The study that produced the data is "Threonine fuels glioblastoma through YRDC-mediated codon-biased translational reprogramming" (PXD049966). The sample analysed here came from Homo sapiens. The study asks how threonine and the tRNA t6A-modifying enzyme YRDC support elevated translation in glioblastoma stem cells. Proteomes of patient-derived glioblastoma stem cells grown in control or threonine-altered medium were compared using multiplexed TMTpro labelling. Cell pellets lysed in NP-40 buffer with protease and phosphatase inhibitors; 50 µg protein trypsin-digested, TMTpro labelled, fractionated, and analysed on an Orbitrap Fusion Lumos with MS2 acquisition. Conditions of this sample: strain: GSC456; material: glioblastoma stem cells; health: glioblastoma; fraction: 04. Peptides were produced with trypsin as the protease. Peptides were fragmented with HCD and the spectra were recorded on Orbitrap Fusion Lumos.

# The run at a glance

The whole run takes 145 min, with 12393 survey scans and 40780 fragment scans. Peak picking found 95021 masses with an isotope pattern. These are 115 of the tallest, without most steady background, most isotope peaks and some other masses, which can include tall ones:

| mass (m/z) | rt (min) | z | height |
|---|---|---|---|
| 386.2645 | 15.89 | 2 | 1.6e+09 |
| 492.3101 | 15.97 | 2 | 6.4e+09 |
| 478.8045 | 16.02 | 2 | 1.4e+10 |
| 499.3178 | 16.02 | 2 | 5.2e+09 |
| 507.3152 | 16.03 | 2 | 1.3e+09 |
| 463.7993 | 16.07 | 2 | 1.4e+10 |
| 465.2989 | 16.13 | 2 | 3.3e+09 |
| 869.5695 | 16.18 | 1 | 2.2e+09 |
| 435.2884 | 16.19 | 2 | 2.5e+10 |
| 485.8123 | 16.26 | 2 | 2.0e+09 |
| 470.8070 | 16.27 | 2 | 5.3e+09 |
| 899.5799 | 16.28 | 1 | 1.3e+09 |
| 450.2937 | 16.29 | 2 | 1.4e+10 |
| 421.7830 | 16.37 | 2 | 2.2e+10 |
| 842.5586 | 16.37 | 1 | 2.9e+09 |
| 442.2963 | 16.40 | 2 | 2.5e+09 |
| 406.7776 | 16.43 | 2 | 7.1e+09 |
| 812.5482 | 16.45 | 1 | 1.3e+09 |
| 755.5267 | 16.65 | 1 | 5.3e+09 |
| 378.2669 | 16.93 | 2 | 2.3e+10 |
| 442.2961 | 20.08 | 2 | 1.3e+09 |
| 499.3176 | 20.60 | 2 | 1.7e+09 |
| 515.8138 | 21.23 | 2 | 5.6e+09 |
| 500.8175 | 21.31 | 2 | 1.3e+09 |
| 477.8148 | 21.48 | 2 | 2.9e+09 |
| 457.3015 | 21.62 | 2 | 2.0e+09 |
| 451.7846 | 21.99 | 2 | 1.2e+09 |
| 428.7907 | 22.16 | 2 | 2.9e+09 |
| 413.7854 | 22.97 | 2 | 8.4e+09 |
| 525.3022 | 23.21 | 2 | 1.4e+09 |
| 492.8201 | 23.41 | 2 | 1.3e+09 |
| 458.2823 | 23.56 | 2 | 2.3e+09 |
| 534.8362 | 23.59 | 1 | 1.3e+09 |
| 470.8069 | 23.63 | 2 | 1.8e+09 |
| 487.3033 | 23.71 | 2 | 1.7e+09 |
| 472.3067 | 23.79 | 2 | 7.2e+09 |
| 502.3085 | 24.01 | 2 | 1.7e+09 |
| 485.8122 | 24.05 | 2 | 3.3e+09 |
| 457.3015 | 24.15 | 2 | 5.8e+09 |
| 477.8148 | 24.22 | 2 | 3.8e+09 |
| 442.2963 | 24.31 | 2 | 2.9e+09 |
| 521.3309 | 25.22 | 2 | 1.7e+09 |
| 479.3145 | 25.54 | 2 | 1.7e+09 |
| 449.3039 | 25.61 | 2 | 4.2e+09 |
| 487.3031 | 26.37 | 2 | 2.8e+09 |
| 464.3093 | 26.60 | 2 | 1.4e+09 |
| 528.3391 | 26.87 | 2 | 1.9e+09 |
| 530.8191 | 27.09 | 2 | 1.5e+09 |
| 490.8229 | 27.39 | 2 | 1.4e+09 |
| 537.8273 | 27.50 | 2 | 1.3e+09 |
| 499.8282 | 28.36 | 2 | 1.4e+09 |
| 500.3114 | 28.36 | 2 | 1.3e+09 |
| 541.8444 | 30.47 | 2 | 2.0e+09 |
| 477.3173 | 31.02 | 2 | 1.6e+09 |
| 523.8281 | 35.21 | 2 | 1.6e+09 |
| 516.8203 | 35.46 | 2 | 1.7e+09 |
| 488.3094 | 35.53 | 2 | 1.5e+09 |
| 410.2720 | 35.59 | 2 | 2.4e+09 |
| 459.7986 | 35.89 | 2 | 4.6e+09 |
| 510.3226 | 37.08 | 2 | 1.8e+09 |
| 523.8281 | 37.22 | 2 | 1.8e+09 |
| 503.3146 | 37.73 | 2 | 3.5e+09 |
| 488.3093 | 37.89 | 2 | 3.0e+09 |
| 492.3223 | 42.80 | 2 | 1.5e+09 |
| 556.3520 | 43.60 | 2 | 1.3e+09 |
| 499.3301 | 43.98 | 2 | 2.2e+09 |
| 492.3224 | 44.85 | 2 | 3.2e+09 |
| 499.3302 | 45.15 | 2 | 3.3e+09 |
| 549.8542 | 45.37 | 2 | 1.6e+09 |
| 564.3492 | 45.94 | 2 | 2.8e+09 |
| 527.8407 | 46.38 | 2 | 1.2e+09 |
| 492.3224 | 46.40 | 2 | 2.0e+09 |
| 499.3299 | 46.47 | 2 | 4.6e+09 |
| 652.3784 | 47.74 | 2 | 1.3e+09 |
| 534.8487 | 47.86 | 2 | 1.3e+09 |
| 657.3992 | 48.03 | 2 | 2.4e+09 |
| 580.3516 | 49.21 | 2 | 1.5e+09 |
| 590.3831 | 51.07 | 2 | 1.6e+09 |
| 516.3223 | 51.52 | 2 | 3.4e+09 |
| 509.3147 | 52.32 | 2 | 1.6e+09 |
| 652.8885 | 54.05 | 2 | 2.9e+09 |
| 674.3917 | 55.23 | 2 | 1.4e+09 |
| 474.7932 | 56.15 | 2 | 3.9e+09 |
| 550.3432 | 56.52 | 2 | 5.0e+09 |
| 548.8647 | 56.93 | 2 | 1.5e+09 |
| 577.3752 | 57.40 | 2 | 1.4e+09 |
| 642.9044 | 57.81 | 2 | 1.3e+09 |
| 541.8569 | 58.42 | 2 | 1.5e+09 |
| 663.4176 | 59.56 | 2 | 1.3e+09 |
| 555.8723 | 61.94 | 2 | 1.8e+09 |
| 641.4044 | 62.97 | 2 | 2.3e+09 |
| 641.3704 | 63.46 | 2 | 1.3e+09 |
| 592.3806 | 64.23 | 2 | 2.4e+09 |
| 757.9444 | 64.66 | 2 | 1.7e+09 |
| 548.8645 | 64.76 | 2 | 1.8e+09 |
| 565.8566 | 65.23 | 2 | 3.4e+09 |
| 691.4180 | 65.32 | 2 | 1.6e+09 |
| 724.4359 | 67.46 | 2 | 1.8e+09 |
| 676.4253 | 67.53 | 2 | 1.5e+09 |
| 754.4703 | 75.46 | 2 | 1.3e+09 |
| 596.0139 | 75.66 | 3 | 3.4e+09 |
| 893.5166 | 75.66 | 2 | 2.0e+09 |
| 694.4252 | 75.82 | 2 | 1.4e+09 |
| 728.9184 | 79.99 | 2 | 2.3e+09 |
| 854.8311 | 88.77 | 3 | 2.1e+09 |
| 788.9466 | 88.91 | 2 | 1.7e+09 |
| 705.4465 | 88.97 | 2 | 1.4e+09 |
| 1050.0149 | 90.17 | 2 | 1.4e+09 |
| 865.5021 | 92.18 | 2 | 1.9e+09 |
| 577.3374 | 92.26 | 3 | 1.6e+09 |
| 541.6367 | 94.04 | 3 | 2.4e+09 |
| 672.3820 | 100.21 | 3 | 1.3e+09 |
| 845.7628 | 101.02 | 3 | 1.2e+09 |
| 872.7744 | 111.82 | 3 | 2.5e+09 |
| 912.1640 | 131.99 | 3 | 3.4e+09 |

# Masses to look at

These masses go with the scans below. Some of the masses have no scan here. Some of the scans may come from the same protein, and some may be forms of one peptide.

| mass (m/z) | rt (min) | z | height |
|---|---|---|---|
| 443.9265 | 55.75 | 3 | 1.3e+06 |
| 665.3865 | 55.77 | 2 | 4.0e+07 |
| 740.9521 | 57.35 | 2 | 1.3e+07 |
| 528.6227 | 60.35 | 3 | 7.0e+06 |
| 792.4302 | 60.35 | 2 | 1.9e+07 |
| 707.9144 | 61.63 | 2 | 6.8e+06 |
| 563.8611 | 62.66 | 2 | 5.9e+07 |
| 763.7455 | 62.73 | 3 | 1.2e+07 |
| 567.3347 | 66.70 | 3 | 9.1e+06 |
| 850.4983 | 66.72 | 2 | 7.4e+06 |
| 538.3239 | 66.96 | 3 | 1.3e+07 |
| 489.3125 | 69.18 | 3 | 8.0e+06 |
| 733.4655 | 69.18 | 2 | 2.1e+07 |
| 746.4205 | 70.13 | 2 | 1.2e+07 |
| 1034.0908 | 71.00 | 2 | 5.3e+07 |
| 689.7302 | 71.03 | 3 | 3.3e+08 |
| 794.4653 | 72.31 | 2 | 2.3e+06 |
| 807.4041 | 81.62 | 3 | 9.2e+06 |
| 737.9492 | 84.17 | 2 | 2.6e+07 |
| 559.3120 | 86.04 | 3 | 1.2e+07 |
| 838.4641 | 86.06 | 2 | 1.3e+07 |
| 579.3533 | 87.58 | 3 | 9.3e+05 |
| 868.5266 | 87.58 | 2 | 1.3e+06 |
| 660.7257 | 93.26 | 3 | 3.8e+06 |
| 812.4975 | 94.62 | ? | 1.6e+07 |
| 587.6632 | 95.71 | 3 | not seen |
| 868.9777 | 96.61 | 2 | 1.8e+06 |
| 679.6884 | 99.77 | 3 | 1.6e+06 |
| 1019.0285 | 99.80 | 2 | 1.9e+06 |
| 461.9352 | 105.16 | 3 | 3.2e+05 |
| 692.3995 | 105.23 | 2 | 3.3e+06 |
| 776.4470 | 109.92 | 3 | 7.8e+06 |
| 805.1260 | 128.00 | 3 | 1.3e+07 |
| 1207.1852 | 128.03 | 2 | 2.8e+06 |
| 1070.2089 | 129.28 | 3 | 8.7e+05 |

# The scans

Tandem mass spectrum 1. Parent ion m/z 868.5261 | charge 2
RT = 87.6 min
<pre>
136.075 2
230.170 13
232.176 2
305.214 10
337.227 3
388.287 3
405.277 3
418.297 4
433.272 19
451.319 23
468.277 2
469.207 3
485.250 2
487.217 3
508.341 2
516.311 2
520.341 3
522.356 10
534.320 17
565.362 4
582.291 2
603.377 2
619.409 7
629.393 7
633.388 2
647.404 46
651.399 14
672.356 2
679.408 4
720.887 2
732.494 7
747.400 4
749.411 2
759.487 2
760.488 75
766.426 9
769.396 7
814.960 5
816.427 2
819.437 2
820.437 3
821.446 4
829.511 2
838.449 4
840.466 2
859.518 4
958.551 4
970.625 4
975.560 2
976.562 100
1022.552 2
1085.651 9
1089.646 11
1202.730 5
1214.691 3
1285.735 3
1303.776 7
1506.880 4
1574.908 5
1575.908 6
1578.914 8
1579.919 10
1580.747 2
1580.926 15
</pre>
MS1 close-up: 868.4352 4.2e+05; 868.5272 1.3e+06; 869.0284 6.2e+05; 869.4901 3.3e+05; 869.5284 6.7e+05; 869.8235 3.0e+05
Matched peaks: 305.214 tag ion, 405.277 a1, 433.272 b1, 451.319 y1, 516.311 b2-H2O, 522.356 y2, 534.320 b2, 619.409 a3, 629.393 b3-H2O, 633.388 y3-H2O, 647.404 b3, 651.399 y3, 732.494 a4, 760.488 b4, 766.426 y4, 859.518 prec-H2O++, 958.551 y6-H2O, 970.625 b6, 976.562 y6, 1085.651 b7, 1089.646 y7, 1202.730 y8, 1214.691 b8, 1285.735 b9, 1303.776 y9
Sequence: (tmtpro)-QTLIPIDEAK(tmtpro) (secure, 99%)
From: Importin-4 (IPO4, Q8TEX9)

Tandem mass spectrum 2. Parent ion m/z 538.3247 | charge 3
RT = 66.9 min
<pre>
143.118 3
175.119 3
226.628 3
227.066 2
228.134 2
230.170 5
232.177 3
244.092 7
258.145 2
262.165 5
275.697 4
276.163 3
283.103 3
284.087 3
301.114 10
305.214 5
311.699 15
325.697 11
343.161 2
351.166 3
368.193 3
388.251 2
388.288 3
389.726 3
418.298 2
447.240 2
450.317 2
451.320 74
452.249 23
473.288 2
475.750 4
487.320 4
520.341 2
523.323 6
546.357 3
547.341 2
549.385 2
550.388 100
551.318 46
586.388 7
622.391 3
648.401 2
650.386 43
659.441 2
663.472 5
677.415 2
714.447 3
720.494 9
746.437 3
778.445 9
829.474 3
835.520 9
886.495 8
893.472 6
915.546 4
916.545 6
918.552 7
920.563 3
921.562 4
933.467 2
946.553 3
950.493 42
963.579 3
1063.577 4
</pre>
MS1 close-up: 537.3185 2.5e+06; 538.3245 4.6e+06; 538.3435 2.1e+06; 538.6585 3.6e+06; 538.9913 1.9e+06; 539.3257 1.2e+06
Matched peaks: 228.134 int(VQ), 244.092 int(QD), 275.697 y2++, 301.114 int(QDG), 305.214 tag ion, 343.161 int(VQD), 451.320 y1, 452.249 b1, 473.288 y6-H2O++, 487.320 b2-CH4SO, 523.323 a2, 550.388 y2, 551.318 b2, 586.388 b3-CH4SO, 622.391 a3, 650.386 b3, 663.472 y3, 714.447 b4-CH4SO, 720.494 y4, 778.445 b4, 829.474 b5-CH4SO, 835.520 y5, 886.495 b6-CH4SO, 893.472 b5, 933.467 b6-NH3, 946.553 y6-NH3, 950.493 b6, 963.579 y6, 1063.577 b7
Sequence: (tmtpro)-M(ox)VVQDGIVK(tmtpro) (secure, 99%)
From: Peroxiredoxin-5, mitochondrial (PRDX5, P30044)

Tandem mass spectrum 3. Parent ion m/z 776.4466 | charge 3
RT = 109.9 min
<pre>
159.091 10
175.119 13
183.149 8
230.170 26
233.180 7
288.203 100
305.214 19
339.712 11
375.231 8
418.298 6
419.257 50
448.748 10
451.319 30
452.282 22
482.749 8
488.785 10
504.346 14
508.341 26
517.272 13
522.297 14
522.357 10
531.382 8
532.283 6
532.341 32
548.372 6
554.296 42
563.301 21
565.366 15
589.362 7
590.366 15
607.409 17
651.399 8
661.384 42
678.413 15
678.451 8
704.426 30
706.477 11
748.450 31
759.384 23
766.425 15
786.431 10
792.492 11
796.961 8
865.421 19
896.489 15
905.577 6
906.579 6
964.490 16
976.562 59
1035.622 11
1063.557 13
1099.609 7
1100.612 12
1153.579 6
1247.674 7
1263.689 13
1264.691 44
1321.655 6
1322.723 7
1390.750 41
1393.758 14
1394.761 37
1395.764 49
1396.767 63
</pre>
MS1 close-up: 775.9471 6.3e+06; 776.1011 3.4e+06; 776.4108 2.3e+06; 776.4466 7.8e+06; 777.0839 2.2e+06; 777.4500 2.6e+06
Against scan 1, this peptide measures about 591.28 Da heavier. The peaks in common include scan 1's y1, y2, y3, y4 and y6.
Matched peaks: 305.214 tag ion, 418.298 b1, 451.319 y1, 488.785 y6++, 504.346 y2-H2O, 522.357 y2, 531.382 b2, 651.399 y3, 678.413 b3, 766.425 y4, 896.489 b5, 976.562 y6
Sequence: (tmtpro)-LIM(ox)AM(ox)QTLIPIDEAK(tmtpro) (probable, 90%)
From: Importin-4 (IPO4, Q8TEX9)
Further peaks fit a co-eluting peptide: (tmtpro)-FLINLEGGDIR (2+), giving 175.119 y1, 288.203 y2, 517.272 y5, 565.366 b2, 678.451 b3, 792.492 b4, 905.577 b5, 1099.609 y10, 1263.689 b9

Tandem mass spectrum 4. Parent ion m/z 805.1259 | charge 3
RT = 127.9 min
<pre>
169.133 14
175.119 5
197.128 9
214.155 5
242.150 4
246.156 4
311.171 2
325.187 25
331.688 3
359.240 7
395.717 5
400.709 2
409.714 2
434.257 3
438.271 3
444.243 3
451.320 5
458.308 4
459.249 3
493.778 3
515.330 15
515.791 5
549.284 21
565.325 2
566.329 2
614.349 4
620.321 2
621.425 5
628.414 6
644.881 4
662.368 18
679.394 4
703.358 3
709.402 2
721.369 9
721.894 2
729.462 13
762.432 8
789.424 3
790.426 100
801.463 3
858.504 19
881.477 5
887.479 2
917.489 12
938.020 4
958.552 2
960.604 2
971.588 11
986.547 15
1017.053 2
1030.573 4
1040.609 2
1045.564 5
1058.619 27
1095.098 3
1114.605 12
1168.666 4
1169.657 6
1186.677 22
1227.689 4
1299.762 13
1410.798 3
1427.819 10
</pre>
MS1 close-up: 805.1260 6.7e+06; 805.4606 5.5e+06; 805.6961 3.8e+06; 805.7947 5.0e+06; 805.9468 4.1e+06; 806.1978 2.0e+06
Matched peaks: 169.133 int(PV-CO), 175.119 y1, 197.128 int(PV), 214.155 int(LQ-CO), 242.150 int(LQ), 246.156 y2, 325.187 int(QPV), 359.240 y3, 434.257 b1, 438.271 int(LQPV), 458.308 y4, 515.330 y5, 549.284 b2, 566.329 int(PVQIQ), 628.414 y6, 662.368 b3, 729.462 y7, 762.432 a4, 790.426 b4, 858.504 y8, 887.479 b5, 958.552 a6, 971.588 y9, 986.547 b6, 1040.609 y10-H2O, 1058.619 y10, 1114.605 b7, 1168.666 y11-H2O, 1169.657 y11-NH3, 1186.677 y11, 1227.689 b8, 1299.762 y12, 1410.798 y13-NH3, 1427.819 y13
Sequence: (tmtpro)-EDLQPVQIQSLETLGVLAR (secure, 99%)
From: Importin-4 (IPO4, Q8TEX9)

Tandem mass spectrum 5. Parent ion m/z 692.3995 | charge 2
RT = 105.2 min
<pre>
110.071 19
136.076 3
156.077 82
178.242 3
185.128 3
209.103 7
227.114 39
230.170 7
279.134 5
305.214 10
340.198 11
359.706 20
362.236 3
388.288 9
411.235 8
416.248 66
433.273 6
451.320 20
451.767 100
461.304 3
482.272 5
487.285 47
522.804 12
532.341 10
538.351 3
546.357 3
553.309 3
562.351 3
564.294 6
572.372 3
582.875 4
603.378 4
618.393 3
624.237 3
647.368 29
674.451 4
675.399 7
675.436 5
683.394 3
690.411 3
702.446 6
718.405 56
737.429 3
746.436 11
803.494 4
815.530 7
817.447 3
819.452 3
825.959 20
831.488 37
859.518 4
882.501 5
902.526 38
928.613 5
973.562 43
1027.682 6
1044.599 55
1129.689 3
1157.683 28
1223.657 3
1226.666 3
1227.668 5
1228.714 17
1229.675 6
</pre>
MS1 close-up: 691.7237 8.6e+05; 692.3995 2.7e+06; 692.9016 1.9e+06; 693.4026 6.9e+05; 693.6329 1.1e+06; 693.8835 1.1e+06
Matched peaks: 110.071 imm(H), 156.077 y1, 185.128 int(AL), 209.103 y2-H2O, 227.114 y2, 305.214 tag ion, 340.198 y3, 362.236 b1, 411.235 y4, 433.273 b2, 482.272 y5, 532.341 b3, 553.309 y6, 647.368 b4, 683.394 prec-H2O++, 690.411 a5, 718.405 b5, 737.429 y8, 803.494 a6, 831.488 b6, 902.526 b7, 973.562 b8, 1044.599 b9, 1129.689 a10, 1157.683 b10, 1228.714 b11
Sequence: (tmtpro)-GAVDALAAALAH (secure, 99%)
From: ATP-dependent RNA helicase DDX50 (DDX50, Q9BQ39)

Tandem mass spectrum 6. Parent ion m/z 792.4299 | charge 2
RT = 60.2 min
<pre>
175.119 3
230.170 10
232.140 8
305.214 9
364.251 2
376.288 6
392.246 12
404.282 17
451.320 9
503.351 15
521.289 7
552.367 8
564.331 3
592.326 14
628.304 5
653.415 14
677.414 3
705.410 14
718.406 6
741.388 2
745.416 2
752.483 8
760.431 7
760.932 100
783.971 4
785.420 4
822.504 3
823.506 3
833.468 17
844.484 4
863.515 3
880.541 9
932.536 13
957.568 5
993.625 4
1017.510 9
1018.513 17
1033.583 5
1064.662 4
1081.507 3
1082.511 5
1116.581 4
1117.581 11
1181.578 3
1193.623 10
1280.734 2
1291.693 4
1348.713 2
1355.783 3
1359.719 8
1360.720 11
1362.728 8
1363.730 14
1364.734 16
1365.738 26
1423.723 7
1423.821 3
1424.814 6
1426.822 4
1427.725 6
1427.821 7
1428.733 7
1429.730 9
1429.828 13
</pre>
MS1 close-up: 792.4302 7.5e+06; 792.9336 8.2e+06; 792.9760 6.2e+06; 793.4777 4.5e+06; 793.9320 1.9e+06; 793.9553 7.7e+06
Matched peaks: 175.119 y1, 305.214 tag ion, 376.288 a1, 404.282 b1, 503.351 b2, 760.431 prec-CH4SO++, 1017.510 y9-CH4SO, 1081.507 y9, 1116.581 y10-CH4SO
Sequence: (tmtpro)-VVPSYM(ox)QAVNR (probable, 90%)
From: Importin-4 (IPO4, Q8TEX9)
Further peaks fit a co-eluting peptide: (tmtpro)-SEAIQVTTK(tmtpro) (2+), giving 451.320 y1, 521.289 b2, 552.367 y2, 592.326 b3, 653.415 y3, 705.410 b4, 752.483 y4, 833.468 b5, 880.541 y5, 932.536 b6, 993.625 y6, 1033.583 b7, 1064.662 y7

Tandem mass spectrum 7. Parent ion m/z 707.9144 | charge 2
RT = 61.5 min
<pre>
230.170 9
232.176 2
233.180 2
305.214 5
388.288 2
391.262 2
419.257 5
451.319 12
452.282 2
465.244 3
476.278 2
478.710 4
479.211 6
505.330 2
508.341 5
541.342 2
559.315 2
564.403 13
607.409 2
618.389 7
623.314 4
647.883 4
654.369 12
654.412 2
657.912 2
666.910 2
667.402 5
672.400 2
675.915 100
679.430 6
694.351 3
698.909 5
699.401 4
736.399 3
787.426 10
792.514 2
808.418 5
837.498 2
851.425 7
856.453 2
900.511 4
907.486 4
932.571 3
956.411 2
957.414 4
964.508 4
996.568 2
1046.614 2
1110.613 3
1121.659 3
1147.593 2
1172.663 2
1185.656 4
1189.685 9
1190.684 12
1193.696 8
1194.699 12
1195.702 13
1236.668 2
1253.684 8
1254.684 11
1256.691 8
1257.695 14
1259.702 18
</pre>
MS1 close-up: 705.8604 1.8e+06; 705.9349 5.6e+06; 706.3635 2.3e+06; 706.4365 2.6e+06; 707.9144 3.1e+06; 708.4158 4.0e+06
Matched peaks: 305.214 tag ion, 419.257 y5++, 451.319 y1, 465.244 b1, 508.341 y2, 607.409 y3, 698.909 prec-H2O++, 699.401 prec-NH3++, 808.418 b4, 837.498 y5, 907.486 b5, 932.571 y6-H2O, 964.508 b6
Sequence: (tmtpro)-C(cam)LTEVGK(tmtpro) (probable, 90%)
From: U3 small nucleolar ribonucleoprotein protein MPP10 (MPHOSPH10, O00566)

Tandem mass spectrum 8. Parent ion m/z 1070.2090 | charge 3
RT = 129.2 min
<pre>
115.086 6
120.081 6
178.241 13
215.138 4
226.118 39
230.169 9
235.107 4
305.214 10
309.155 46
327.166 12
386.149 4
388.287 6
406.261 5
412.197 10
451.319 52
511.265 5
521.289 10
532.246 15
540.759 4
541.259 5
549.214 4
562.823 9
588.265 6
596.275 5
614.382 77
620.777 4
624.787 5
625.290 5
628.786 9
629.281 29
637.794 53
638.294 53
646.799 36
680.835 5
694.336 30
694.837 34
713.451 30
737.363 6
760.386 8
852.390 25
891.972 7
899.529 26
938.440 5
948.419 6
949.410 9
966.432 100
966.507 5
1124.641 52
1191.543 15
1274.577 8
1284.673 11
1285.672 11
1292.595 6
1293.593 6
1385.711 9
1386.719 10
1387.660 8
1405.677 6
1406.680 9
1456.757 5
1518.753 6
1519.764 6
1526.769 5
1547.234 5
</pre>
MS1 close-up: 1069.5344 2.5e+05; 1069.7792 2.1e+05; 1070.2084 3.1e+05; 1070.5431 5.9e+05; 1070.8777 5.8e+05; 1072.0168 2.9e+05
Matched peaks: 120.081 imm(F), 215.138 int(TL), 226.118 int(PQ), 235.107 int(FS), 305.214 tag ion, 309.155 int(PQT-H2O), 327.166 int(PQT), 386.149 int(C(cam)PQ), 406.261 b1, 412.197 int(PQW), 451.319 y1, 511.265 int(PQWV), 521.289 b2, 562.823 y6++, 614.382 y2, 713.451 y3, 737.363 b4, 852.390 b5, 899.529 y4, 938.440 a6, 948.419 b6-H2O, 949.410 b6-NH3, 966.432 b6, 1124.641 y6, 1191.543 b8, 1274.577 b9-H2O, 1284.673 y7, 1285.672 y7 isotope, 1292.595 b9, 1293.593 b9 isotope, 1385.711 y8, 1386.719 y8 isotope, 1387.660 b10-H2O, 1405.677 b10, 1406.680 b10 isotope, 1456.757 y9, 1518.753 b11, 1519.764 b11 isotope, 1526.769 y10-NH3
Sequence: (tmtpro)-TDSEDNPQTLLFSATC(cam)PQWVYK(tmtpro) (secure, 99%)
From: ATP-dependent RNA helicase DDX50 (DDX50, Q9BQ39)

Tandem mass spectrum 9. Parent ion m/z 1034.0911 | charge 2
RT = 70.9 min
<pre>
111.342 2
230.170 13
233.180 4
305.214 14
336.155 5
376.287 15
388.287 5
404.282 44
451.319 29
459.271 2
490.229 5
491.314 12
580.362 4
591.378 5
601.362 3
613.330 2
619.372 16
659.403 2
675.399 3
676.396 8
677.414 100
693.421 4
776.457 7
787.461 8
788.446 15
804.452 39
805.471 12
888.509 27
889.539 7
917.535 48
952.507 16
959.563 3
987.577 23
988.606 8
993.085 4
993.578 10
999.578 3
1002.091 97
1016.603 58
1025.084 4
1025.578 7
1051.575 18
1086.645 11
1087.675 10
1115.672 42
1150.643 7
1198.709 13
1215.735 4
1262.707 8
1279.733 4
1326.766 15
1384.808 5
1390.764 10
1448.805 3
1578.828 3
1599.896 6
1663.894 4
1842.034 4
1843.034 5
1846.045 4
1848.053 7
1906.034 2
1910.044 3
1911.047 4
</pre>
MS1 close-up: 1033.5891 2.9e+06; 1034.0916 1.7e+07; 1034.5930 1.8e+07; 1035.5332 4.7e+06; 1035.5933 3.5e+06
Matched peaks: 305.214 tag ion, 376.287 a1, 404.282 b1, 451.319 y1, 491.314 b2, 580.362 y2, 591.378 a3, 601.362 b3-H2O, 619.372 b3, 659.403 y3-H2O, 676.396 b4, 677.414 y3, 776.457 a5, 787.461 y4-H2O, 788.446 y4-NH3, 804.452 b5, 805.471 y4, 888.509 y5-CH4SO, 889.539 a6, 917.535 b6, 952.507 y5, 987.577 y6-CH4SO, 988.606 a7, 999.578 b7-NH3, 1002.091 prec-CH4SO++, 1016.603 b7, 1025.084 prec-H2O++, 1025.578 prec-NH3++, 1051.575 y6, 1086.645 y7-CH4SO, 1087.675 a8, 1115.672 b8, 1150.643 y7, 1198.709 b9-CH4SO, 1262.707 b9, 1326.766 b10-CH4SO, 1384.808 y10-CH4SO, 1390.764 b10, 1448.805 y10, 1599.896 y12-CH4SO, 1663.894 y12
Sequence: (tmtpro)-VSQGQLVVM(ox)QPEK(tmtpro) (secure, 99%)
From: Protein disulfide-isomerase A4 (PDIA4, P13667)

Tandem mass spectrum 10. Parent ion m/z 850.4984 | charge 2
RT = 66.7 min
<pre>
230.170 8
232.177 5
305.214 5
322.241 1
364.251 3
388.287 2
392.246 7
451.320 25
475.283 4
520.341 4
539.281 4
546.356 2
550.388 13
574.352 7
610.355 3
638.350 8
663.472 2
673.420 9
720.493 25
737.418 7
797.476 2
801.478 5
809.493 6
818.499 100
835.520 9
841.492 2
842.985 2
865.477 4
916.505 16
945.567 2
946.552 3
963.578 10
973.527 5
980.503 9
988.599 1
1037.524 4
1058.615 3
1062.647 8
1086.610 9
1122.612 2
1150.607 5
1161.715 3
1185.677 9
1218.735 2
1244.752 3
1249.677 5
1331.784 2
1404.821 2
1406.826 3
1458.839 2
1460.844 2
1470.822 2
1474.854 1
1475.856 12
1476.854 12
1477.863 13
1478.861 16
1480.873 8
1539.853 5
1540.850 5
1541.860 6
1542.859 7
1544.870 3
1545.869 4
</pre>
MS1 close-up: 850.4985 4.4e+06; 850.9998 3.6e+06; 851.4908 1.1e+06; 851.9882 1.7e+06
Against scan 2, the neutral mass is about 87.03 Da heavier. Recurring here: that scan's y1, y2, y3, y4, y5 and y6. Shifted by that mass: scan 2's b1 to 539.281 (b2 here), b2 to 638.350 (b3 here), b3 to 737.418 (b4 here), b4 to 865.477 (b5 here), b5 to 980.503 (b6 here).
Matched peaks: 305.214 tag ion, 364.251 a1, 392.246 b1, 451.320 y1, 475.283 b2-CH4SO, 539.281 b2, 550.388 y2, 574.352 b3-CH4SO, 610.355 a3, 638.350 b3, 663.472 y3, 673.420 b4-CH4SO, 720.493 y4, 737.418 b4, 801.478 b5-CH4SO, 818.499 y5-NH3, 835.520 y5, 841.492 prec-H2O++, 865.477 b5, 916.505 b6-CH4SO, 945.567 y6-H2O, 946.552 y6-NH3, 963.578 y6, 973.527 b7-CH4SO, 980.503 b6, 1037.524 b7, 1062.647 y7, 1086.610 b8-CH4SO, 1122.612 a8, 1150.607 b8, 1161.715 y8, 1185.677 b9-CH4SO, 1244.752 y9-CH4SO, 1249.677 b9
Sequence: (tmtpro)-SM(ox)VVQDGIVK(tmtpro) (secure, 99%)
From: Peroxiredoxin-5, mitochondrial (PRDX5, P30044)

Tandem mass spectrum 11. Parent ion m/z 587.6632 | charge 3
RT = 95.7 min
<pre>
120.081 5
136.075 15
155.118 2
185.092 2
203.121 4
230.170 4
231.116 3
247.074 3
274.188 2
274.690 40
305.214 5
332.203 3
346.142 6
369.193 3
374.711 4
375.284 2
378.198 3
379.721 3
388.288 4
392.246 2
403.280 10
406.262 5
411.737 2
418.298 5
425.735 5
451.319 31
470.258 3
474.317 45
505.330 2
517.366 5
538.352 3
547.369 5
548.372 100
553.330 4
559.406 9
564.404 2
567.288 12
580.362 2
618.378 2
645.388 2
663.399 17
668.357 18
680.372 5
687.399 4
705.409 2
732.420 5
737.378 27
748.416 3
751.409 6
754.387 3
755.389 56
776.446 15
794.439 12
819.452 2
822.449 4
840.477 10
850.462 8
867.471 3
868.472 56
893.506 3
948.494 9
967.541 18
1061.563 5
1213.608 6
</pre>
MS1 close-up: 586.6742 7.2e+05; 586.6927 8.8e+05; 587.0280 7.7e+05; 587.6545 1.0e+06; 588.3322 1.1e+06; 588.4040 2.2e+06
Matched peaks: 120.081 imm(F), 203.121 int(VM-CO), 231.116 int(VM), 247.074 int(MD), 274.690 y2++, 305.214 tag ion, 332.203 y3++, 346.142 int(VMD), 406.262 b1, 451.319 y1, 548.372 y2, 553.330 b2, 645.388 y3-H2O, 663.399 y3, 668.357 b3, 737.378 b4-H2O, 755.389 b4, 794.439 y4, 840.477 a5, 850.462 b5-H2O, 868.472 b5, 893.506 y5, 967.541 b6, 1213.608 b8
Sequence: (tmtpro)-TFDSIVMDPK(tmtpro) (secure, 99%)
From: Protein disulfide-isomerase A4 (PDIA4, P13667)

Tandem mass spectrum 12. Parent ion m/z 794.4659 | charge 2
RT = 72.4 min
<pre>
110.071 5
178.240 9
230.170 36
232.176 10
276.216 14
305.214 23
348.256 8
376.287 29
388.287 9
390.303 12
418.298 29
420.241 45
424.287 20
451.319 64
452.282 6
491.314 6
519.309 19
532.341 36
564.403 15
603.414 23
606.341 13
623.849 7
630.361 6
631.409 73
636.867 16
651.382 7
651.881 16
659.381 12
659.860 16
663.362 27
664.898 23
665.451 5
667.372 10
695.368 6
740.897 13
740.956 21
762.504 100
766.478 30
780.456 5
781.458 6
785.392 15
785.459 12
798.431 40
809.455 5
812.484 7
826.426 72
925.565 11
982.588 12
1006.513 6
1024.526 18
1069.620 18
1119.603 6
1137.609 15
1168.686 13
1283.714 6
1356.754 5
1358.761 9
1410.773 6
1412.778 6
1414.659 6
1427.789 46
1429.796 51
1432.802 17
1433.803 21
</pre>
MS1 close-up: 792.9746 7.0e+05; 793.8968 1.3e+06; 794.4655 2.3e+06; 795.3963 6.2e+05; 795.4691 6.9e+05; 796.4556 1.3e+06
Matched peaks: 305.214 tag ion, 420.241 b1, 451.319 y1, 491.314 a2, 519.309 b2, 564.403 y2, 606.341 b3, 663.362 b4, 665.451 y3, 762.504 y4, 785.459 prec-H2O++, 798.431 a5, 826.426 b5, 925.565 y5, 982.588 y6, 1006.513 b7-H2O, 1024.526 b7, 1069.620 y7, 1119.603 b8-H2O, 1137.609 b8, 1168.686 y8
Sequence: (tmtpro)-DVSGYPTIK(tmtpro) (uncertain, 50%); else (tmtpro)-DVSGYPTLK(tmtpro) (uncertain, 50%)
Leucine and isoleucine cannot be told apart here.
From: Protein disulfide-isomerase A4 (PDIA4, P13667)

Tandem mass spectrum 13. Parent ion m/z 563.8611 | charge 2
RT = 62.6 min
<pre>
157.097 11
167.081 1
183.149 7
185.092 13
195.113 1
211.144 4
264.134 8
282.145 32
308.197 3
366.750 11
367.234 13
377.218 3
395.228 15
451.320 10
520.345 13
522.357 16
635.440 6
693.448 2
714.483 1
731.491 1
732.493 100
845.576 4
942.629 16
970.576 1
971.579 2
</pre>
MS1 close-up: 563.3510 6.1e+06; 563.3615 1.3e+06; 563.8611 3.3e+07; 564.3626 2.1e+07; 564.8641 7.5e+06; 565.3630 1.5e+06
Matched peaks: 157.097 a2, 167.081 b2-H2O, 183.149 int(PI-CO), 185.092 b2, 195.113 int(PP), 211.144 int(PI), 264.134 b3-H2O, 282.145 b3, 308.197 int(PPI), 366.750 y4++, 367.234 a4, 377.218 b4-H2O, 395.228 b4, 451.320 y1, 520.345 y7++, 522.357 y2, 635.440 y3, 714.483 y4-H2O, 732.493 y4, 845.576 y5, 942.629 y6
Sequence: SPPIPLAK(tmtpro) (secure, 99%)
From: Protein disulfide-isomerase A4 (PDIA4, P13667)

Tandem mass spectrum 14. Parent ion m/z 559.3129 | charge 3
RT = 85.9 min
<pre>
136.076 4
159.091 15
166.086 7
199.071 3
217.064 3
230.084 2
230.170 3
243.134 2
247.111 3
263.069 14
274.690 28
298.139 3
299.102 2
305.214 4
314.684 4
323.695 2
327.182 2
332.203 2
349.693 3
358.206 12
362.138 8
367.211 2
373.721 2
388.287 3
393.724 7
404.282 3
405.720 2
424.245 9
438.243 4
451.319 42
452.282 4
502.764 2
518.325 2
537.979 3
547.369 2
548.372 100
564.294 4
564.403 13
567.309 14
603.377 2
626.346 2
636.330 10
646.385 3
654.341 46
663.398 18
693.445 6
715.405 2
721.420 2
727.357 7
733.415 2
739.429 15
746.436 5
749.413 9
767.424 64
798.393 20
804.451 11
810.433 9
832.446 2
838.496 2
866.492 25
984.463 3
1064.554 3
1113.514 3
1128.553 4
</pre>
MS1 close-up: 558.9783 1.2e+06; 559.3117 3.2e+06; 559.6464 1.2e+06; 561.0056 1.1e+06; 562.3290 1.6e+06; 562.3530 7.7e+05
Compared with scan 11, this peptide measures about 85.05 Da lighter. Shared peaks include scan 11's y1, y2, y2++, y3 and y3++. Moved by the same mass: that scan's b8 to 1128.553 (b7 here).
Matched peaks: 247.111 int(VM(ox)), 263.069 int(M(ox)D), 274.690 y2++, 305.214 tag ion, 332.203 y3++, 362.138 int(VM(ox)D), 373.721 y4-CH4SO++, 405.720 y4++, 451.319 y1, 452.282 b1, 537.979 prec-CH4SO+++, 548.372 y2, 567.309 b2, 626.346 a3, 636.330 b3-H2O, 654.341 b3, 663.398 y3, 739.429 a4, 746.436 y4-CH4SO, 749.413 b4-H2O, 767.424 b4, 810.433 y4, 838.496 a5, 866.492 b5, 1064.554 b7-CH4SO, 1128.553 b7
Sequence: (tmtpro)-FDSIVM(ox)DPK(tmtpro) (secure, 99%)
From: Protein disulfide-isomerase A4 (PDIA4, P13667)

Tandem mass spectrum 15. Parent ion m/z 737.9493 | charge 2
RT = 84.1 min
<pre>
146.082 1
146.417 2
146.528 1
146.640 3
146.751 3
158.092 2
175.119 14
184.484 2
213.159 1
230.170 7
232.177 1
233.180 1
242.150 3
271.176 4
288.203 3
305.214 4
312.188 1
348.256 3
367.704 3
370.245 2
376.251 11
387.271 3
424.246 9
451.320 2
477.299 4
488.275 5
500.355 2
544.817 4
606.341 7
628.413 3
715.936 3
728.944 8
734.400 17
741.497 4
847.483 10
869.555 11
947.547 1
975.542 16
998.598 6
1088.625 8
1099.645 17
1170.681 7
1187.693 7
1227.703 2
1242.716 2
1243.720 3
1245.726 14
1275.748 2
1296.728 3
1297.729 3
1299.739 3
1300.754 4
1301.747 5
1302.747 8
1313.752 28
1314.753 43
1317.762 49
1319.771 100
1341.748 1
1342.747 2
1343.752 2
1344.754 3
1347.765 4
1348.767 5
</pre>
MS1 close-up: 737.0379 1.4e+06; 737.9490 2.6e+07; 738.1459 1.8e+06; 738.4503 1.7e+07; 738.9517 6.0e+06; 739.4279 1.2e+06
Matched peaks: 158.092 y1-NH3, 175.119 y1, 271.176 y2-NH3, 288.203 y2, 305.214 tag ion, 348.256 a1, 370.245 y3-NH3, 376.251 b1, 387.271 y3, 477.299 b2, 500.355 y4, 606.341 b3, 628.413 y5, 728.944 prec-H2O++, 734.400 b4, 741.497 y6, 847.483 b5, 869.555 y7, 947.547 a6, 975.542 b6, 998.598 y8, 1088.625 b7, 1099.645 y9, 1187.693 b8
Sequence: (tmtpro)-ATEQLQIVLR (secure, 99%)
From: Importin-4 (IPO4, Q8TEX9)

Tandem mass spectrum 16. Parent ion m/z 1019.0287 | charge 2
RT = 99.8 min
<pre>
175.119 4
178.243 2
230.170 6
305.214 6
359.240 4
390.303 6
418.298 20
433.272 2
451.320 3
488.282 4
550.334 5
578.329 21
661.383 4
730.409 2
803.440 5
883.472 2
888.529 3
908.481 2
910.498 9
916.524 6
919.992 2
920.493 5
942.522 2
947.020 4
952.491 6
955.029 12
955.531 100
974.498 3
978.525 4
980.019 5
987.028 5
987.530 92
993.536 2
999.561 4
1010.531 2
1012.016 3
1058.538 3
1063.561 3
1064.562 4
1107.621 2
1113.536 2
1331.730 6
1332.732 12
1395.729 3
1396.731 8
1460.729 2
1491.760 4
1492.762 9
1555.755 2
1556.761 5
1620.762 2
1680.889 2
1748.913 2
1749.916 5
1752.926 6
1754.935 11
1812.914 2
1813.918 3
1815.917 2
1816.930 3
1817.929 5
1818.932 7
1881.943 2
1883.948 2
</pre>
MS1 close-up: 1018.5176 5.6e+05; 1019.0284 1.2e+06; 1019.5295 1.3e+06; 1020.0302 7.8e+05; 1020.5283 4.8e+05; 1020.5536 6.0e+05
Matched peaks: 175.119 y1, 305.214 tag ion, 359.240 y3, 390.303 a1, 418.298 b1, 488.282 y4, 550.334 a2, 578.329 b2, 730.409 y6, 803.440 b4, 888.529 a5, 910.498 y8-CH4SO, 916.524 b5, 974.498 y8, 987.028 prec-CH4SO++, 999.561 b6-CH4SO, 1063.561 b6, 1064.562 b6 isotope, 1395.729 y12-CH4SO, 1555.755 y13-CH4SO
Sequence: (tmtpro)-LC(cam)PQLM(ox)PM(ox)LEEALR (secure, 99%)
From: Importin-4 (IPO4, Q8TEX9)

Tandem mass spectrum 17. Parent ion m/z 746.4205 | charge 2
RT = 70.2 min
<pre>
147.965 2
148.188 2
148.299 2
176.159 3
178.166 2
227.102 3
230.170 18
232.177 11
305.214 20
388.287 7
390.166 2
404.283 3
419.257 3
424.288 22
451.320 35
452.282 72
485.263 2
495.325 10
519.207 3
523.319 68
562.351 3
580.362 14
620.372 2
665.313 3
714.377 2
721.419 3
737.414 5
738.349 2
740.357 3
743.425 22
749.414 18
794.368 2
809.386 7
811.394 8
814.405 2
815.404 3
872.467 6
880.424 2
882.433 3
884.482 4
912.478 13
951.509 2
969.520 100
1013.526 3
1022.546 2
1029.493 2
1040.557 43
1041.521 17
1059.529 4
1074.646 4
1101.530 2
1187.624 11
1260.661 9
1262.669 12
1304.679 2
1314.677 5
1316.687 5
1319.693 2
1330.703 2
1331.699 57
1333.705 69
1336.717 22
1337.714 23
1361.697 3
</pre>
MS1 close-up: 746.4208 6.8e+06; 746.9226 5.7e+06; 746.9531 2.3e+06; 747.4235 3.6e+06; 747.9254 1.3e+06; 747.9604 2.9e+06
Matched peaks: 227.102 int(PE), 305.214 tag ion, 390.166 int(PEY), 424.288 a1, 451.320 y1, 452.282 b1, 485.263 y5++, 495.325 a2, 519.207 int(PEYE), 523.319 b2, 562.351 y2-H2O, 580.362 y2, 620.372 b3, 721.419 a4, 737.414 prec-H2O++, 743.425 y3, 749.414 b4, 872.467 y4, 884.482 a5, 912.478 b5, 951.509 y5-H2O, 969.520 y5, 1013.526 a6, 1022.546 y6-H2O, 1040.557 y6, 1041.521 b6
Sequence: (tmtpro)-FAPEYEK(tmtpro) (secure, 99%)
From: Protein disulfide-isomerase A4 (PDIA4, P13667)

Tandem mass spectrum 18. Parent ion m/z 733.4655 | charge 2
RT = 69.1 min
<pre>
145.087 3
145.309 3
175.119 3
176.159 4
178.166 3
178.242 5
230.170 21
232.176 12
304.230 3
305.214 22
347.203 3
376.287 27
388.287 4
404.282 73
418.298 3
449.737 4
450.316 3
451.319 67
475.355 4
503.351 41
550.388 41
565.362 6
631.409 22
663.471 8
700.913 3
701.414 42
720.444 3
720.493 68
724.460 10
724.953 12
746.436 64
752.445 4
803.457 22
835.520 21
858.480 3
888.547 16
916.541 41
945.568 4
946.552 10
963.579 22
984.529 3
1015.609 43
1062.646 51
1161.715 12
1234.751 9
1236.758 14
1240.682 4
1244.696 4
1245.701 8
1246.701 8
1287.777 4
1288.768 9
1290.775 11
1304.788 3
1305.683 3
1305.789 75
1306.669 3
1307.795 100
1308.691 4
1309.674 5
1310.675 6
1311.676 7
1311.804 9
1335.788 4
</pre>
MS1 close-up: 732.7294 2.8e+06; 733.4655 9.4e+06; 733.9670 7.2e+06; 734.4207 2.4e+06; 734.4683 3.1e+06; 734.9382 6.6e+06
Relative to scan 2, the neutral mass is about 147.04 Da lighter. Shared peaks include that scan's y1, y2, y3, y4, y5 and y6. Shifted by that mass: scan 2's b2 to 404.282 (b1 here), b3 to 503.351 (b2 here), b4 to 631.409 (b3 here), b5 to 746.436 (b4 here), b6 to 803.457 (b5 here).
Matched peaks: 305.214 tag ion, 376.287 a1, 404.282 b1, 451.319 y1, 475.355 a2, 503.351 b2, 550.388 y2, 631.409 b3, 663.471 y3, 720.493 y4, 724.460 prec-H2O++, 724.953 prec-NH3++, 746.436 b4, 803.457 b5, 835.520 y5, 888.547 a6, 916.541 b6, 945.568 y6-H2O, 946.552 y6-NH3, 963.579 y6, 1015.609 b7, 1062.646 y7
Sequence: (tmtpro)-VVQDGIVK(tmtpro) (secure, 99%)
From: Peroxiredoxin-5, mitochondrial (PRDX5, P30044)

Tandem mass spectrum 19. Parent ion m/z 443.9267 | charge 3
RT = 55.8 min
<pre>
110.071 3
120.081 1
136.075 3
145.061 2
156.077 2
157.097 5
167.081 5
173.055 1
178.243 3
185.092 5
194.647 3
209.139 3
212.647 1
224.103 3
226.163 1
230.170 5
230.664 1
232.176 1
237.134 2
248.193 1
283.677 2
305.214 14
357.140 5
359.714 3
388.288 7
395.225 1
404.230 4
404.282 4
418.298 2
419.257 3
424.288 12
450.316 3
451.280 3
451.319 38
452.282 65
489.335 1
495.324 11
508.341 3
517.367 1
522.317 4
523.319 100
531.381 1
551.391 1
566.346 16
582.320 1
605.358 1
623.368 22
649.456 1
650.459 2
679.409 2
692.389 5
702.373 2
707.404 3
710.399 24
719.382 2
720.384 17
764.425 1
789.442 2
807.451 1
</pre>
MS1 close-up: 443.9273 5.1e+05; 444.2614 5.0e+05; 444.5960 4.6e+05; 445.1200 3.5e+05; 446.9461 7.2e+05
Matched peaks: 120.081 imm(F), 145.061 int(SG), 157.097 int(PS-CO), 167.081 int(PS-H2O), 173.055 int(GD), 185.092 int(PS), 226.163 y1++, 283.677 y2++, 305.214 tag ion, 357.140 int(PSGD), 395.225 y5-H2O++, 404.230 y5++, 424.288 a1, 451.319 y1, 452.282 b1, 495.324 a2, 523.319 b2, 566.346 y2, 605.358 y3-H2O, 623.368 y3, 679.409 a4, 692.389 y4-H2O, 707.404 b4, 710.399 y4, 764.425 b5, 789.442 y5-H2O, 807.451 y5
Sequence: (tmtpro)-FAPSGDK(tmtpro) (secure, 99%)
From: Protein disulfide-isomerase A4 (PDIA4, P13667)

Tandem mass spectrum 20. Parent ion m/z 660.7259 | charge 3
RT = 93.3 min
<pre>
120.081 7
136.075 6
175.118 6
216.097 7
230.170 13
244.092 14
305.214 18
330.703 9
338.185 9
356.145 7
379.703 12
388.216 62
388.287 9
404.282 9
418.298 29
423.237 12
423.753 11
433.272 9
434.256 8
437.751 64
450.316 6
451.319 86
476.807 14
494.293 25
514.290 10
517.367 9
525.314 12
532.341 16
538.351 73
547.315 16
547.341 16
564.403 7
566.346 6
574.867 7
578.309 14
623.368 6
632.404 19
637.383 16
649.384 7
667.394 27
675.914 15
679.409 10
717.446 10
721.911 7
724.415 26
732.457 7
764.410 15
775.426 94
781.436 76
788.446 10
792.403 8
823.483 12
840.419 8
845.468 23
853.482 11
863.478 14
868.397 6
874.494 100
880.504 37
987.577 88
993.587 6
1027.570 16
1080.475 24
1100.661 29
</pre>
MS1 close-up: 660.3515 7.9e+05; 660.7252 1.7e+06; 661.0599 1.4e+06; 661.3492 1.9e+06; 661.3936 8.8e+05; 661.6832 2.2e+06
Matched peaks: 216.097 int(QD-CO), 244.092 int(QD), 305.214 tag ion, 418.298 b1, 451.319 y1, 532.341 b2, 538.351 y2, 632.404 a3, 649.384 y3-H2O, 667.394 y3, 764.410 y4-NH3, 775.426 b4, 781.436 y4, 863.478 y5-NH3, 874.494 b5, 880.504 y5, 987.577 b6, 993.587 y6, 1100.661 b7
Sequence: (tmtpro)-LNQDVLLVNESK(tmtpro) (secure, 99%)
From: BLOC-2 complex member HPS5 (HPS5, Q9UPZ3)

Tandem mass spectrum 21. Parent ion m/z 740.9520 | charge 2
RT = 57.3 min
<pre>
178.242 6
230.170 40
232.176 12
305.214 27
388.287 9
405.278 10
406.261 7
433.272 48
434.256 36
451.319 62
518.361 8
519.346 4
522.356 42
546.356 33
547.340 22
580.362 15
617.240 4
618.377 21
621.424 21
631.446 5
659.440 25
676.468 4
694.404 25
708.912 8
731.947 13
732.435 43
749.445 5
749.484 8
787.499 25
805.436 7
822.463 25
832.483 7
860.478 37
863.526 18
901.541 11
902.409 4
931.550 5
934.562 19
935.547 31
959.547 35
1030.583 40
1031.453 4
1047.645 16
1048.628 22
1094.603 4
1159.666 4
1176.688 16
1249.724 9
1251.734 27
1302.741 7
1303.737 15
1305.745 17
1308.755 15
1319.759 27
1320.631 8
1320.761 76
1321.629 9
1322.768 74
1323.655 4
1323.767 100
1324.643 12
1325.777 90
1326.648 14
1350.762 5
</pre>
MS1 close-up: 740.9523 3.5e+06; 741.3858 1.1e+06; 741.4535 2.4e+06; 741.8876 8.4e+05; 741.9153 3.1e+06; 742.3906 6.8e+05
Matched peaks: 305.214 tag ion, 406.261 a1, 434.256 b1, 451.319 y1, 519.346 a2, 522.356 y2, 547.340 b2, 618.377 b3, 621.424 y3, 731.947 prec-H2O++, 749.484 y4, 832.483 a5, 860.478 b5, 863.526 y5, 931.550 a6, 934.562 y6, 959.547 b6, 1030.583 b7, 1047.645 y7
Sequence: (tmtpro)-ELANQVAK(tmtpro) (secure, 99%)
From: ATP-dependent RNA helicase DDX50 (DDX50, Q9BQ39)

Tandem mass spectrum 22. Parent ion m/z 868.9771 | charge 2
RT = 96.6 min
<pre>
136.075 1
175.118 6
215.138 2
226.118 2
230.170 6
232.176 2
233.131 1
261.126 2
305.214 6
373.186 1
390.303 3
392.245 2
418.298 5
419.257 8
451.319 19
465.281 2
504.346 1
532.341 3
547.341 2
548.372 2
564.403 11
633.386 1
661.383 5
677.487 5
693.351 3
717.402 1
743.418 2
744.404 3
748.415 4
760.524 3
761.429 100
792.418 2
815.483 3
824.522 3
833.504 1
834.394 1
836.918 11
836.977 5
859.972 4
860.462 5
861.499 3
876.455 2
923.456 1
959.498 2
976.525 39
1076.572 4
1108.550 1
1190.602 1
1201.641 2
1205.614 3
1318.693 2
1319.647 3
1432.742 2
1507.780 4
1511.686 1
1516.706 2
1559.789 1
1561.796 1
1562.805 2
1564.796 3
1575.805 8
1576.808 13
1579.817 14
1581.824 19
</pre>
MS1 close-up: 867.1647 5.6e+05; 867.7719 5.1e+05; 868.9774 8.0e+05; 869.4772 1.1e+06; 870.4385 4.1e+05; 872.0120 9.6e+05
Matched peaks: 175.118 y1, 215.138 int(TI), 226.118 int(PQ), 305.214 tag ion, 373.186 int(PQF), 419.257 b1, 504.346 a2, 532.341 b2, 633.386 a3, 661.383 b3, 743.418 y6-H2O, 744.404 y6-NH3, 748.415 b4, 761.429 y6, 833.504 a5, 859.972 prec-H2O++, 860.462 prec-NH3++, 861.499 b5, 876.455 y7, 959.498 b6-NH3, 976.525 b6, 1076.572 y9, 1201.641 b8, 1205.614 y10, 1318.693 y11
Sequence: (tmtpro)-NLESIDPQFTIR (secure, 99%)
From: Leucine-rich repeat and calponin homology domain-containing protein 1 (LRCH1, Q9Y2L9)

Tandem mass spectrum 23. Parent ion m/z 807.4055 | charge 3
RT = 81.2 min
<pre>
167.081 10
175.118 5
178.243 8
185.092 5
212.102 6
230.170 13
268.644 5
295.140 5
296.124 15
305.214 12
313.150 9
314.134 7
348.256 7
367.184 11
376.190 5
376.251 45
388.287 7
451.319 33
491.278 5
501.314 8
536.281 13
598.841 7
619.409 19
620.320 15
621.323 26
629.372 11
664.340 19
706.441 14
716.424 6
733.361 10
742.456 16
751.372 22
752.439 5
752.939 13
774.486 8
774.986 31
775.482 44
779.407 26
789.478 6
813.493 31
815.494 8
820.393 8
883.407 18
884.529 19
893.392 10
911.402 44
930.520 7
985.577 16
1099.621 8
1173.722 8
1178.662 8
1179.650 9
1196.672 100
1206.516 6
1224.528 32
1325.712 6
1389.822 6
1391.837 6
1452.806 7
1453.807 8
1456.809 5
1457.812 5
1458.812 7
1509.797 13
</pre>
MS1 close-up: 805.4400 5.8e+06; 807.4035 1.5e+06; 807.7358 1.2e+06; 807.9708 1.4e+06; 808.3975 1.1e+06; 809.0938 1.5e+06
Matched peaks: 167.081 int(PS-H2O), 175.118 y1, 185.092 int(PS), 212.102 int(PN), 295.140 int(PNT-H2O), 296.124 int(PSE-H2O), 305.214 tag ion, 313.150 int(PNT), 314.134 int(PSE), 348.256 a1, 376.251 b1, 501.314 y5, 536.281 b2, 598.841 y12++, 629.372 y6, 664.340 b3, 733.361 b4-H2O, 742.456 y7, 751.372 b4, 813.493 y8, 883.407 a5, 884.529 y9, 893.392 b5-H2O, 911.402 b5, 985.577 y10, 1099.621 y11, 1178.662 y12-H2O, 1179.650 y12-NH3, 1196.672 y12, 1206.516 b8-H2O, 1224.528 b8, 1325.712 y13, 1509.797 y15
Sequence: (tmtpro)-AC(cam)QSC(cam)PSEPNTAALQAALAR (secure, 99%)
From: Importin-4 (IPO4, Q8TEX9)

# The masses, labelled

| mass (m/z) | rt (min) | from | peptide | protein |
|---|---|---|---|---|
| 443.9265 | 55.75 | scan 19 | (tmtpro)-FAPSGDK(tmtpro) | PDIA4 |
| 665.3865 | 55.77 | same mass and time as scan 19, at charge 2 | (tmtpro)-FAPSGDK(tmtpro) | PDIA4 |
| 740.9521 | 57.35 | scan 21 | (tmtpro)-ELANQVAK(tmtpro) | DDX50 |
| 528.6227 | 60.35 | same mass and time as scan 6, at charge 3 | (tmtpro)-VVPSYM(ox)QAVNR | IPO4 |
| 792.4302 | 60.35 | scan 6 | (tmtpro)-VVPSYM(ox)QAVNR | IPO4 |
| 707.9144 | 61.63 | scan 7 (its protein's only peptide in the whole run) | (tmtpro)-C(cam)LTEVGK(tmtpro) | MPHOSPH10 (rests on one peptide) |
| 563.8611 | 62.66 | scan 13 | SPPIPLAK(tmtpro) | PDIA4 |
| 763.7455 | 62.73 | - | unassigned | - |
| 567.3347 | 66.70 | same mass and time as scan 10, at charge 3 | (tmtpro)-SM(ox)VVQDGIVK(tmtpro) | PRDX5 |
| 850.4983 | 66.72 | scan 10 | (tmtpro)-SM(ox)VVQDGIVK(tmtpro) | PRDX5 |
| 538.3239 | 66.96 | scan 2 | (tmtpro)-M(ox)VVQDGIVK(tmtpro) | PRDX5 |
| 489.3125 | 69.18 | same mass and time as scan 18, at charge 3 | (tmtpro)-VVQDGIVK(tmtpro) | PRDX5 |
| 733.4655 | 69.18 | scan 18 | (tmtpro)-VVQDGIVK(tmtpro) | PRDX5 |
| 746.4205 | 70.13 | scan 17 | (tmtpro)-FAPEYEK(tmtpro) | PDIA4 |
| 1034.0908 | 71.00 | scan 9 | (tmtpro)-VSQGQLVVM(ox)QPEK(tmtpro) | PDIA4 |
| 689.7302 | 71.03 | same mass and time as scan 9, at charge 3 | (tmtpro)-VSQGQLVVM(ox)QPEK(tmtpro) | PDIA4 |
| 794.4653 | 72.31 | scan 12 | (tmtpro)-DVSGYPTIK(tmtpro) (I or L uncertain) | PDIA4 |
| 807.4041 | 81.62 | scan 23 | (tmtpro)-AC(cam)QSC(cam)PSEPNTAALQAALAR | IPO4 |
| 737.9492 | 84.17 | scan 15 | (tmtpro)-ATEQLQIVLR | IPO4 |
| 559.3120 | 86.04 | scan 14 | (tmtpro)-FDSIVM(ox)DPK(tmtpro) | PDIA4 |
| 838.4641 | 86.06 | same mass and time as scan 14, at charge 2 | (tmtpro)-FDSIVM(ox)DPK(tmtpro) | PDIA4 |
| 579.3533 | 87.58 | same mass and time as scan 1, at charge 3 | (tmtpro)-QTLIPIDEAK(tmtpro) | IPO4 |
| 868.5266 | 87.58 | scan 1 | (tmtpro)-QTLIPIDEAK(tmtpro) | IPO4 |
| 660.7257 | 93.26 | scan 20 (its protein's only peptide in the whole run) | (tmtpro)-LNQDVLLVNESK(tmtpro) | HPS5 (rests on one peptide) |
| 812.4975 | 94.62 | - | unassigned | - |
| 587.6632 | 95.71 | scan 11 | (tmtpro)-TFDSIVMDPK(tmtpro) | PDIA4 |
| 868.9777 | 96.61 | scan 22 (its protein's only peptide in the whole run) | (tmtpro)-NLESIDPQFTIR | LRCH1 (rests on one peptide) |
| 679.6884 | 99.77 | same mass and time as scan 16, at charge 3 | (tmtpro)-LC(cam)PQLM(ox)PM(ox)LEEALR | IPO4 |
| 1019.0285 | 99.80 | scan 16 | (tmtpro)-LC(cam)PQLM(ox)PM(ox)LEEALR | IPO4 |
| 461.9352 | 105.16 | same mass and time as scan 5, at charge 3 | (tmtpro)-GAVDALAAALAH | DDX50 |
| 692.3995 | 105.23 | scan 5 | (tmtpro)-GAVDALAAALAH | DDX50 |
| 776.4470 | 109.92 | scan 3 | (tmtpro)-LIM(ox)AM(ox)QTLIPIDEAK(tmtpro) | IPO4 |
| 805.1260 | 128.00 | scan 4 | (tmtpro)-EDLQPVQIQSLETLGVLAR | IPO4 |
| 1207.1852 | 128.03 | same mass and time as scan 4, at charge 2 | (tmtpro)-EDLQPVQIQSLETLGVLAR | IPO4 |
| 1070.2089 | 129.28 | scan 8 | (tmtpro)-TDSEDNPQTLLFSATC(cam)PQWVYK(tmtpro) | DDX50 |

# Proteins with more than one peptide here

- Scans 1, 3, 4, 6, 15, 16 and 23: 7 peptides of Importin-4 (IPO4, Q8TEX9). These scans cover residues 24-33, 206-220, 349-362, 535-553 and 731-761 of its 1081 residues.
- Scans 2, 10 and 18: 3 peptides of Peroxiredoxin-5, mitochondrial (PRDX5, P30044). These scans cover residues 182-191 of its 214 residues.
- Scans 5, 8 and 21: 3 peptides of ATP-dependent RNA helicase DDX50 (DDX50, Q9BQ39). These scans cover residues 222-229, 314-335 and 557-568 of its 737 residues.
- Scans 9, 11, 12, 13, 14, 17 and 19: 7 peptides of Protein disulfide-isomerase A4 (PDIA4, P13667). These scans cover residues 97-103, 133-141, 227-234, 350-362, 534-543 and 605-611 of its 645 residues.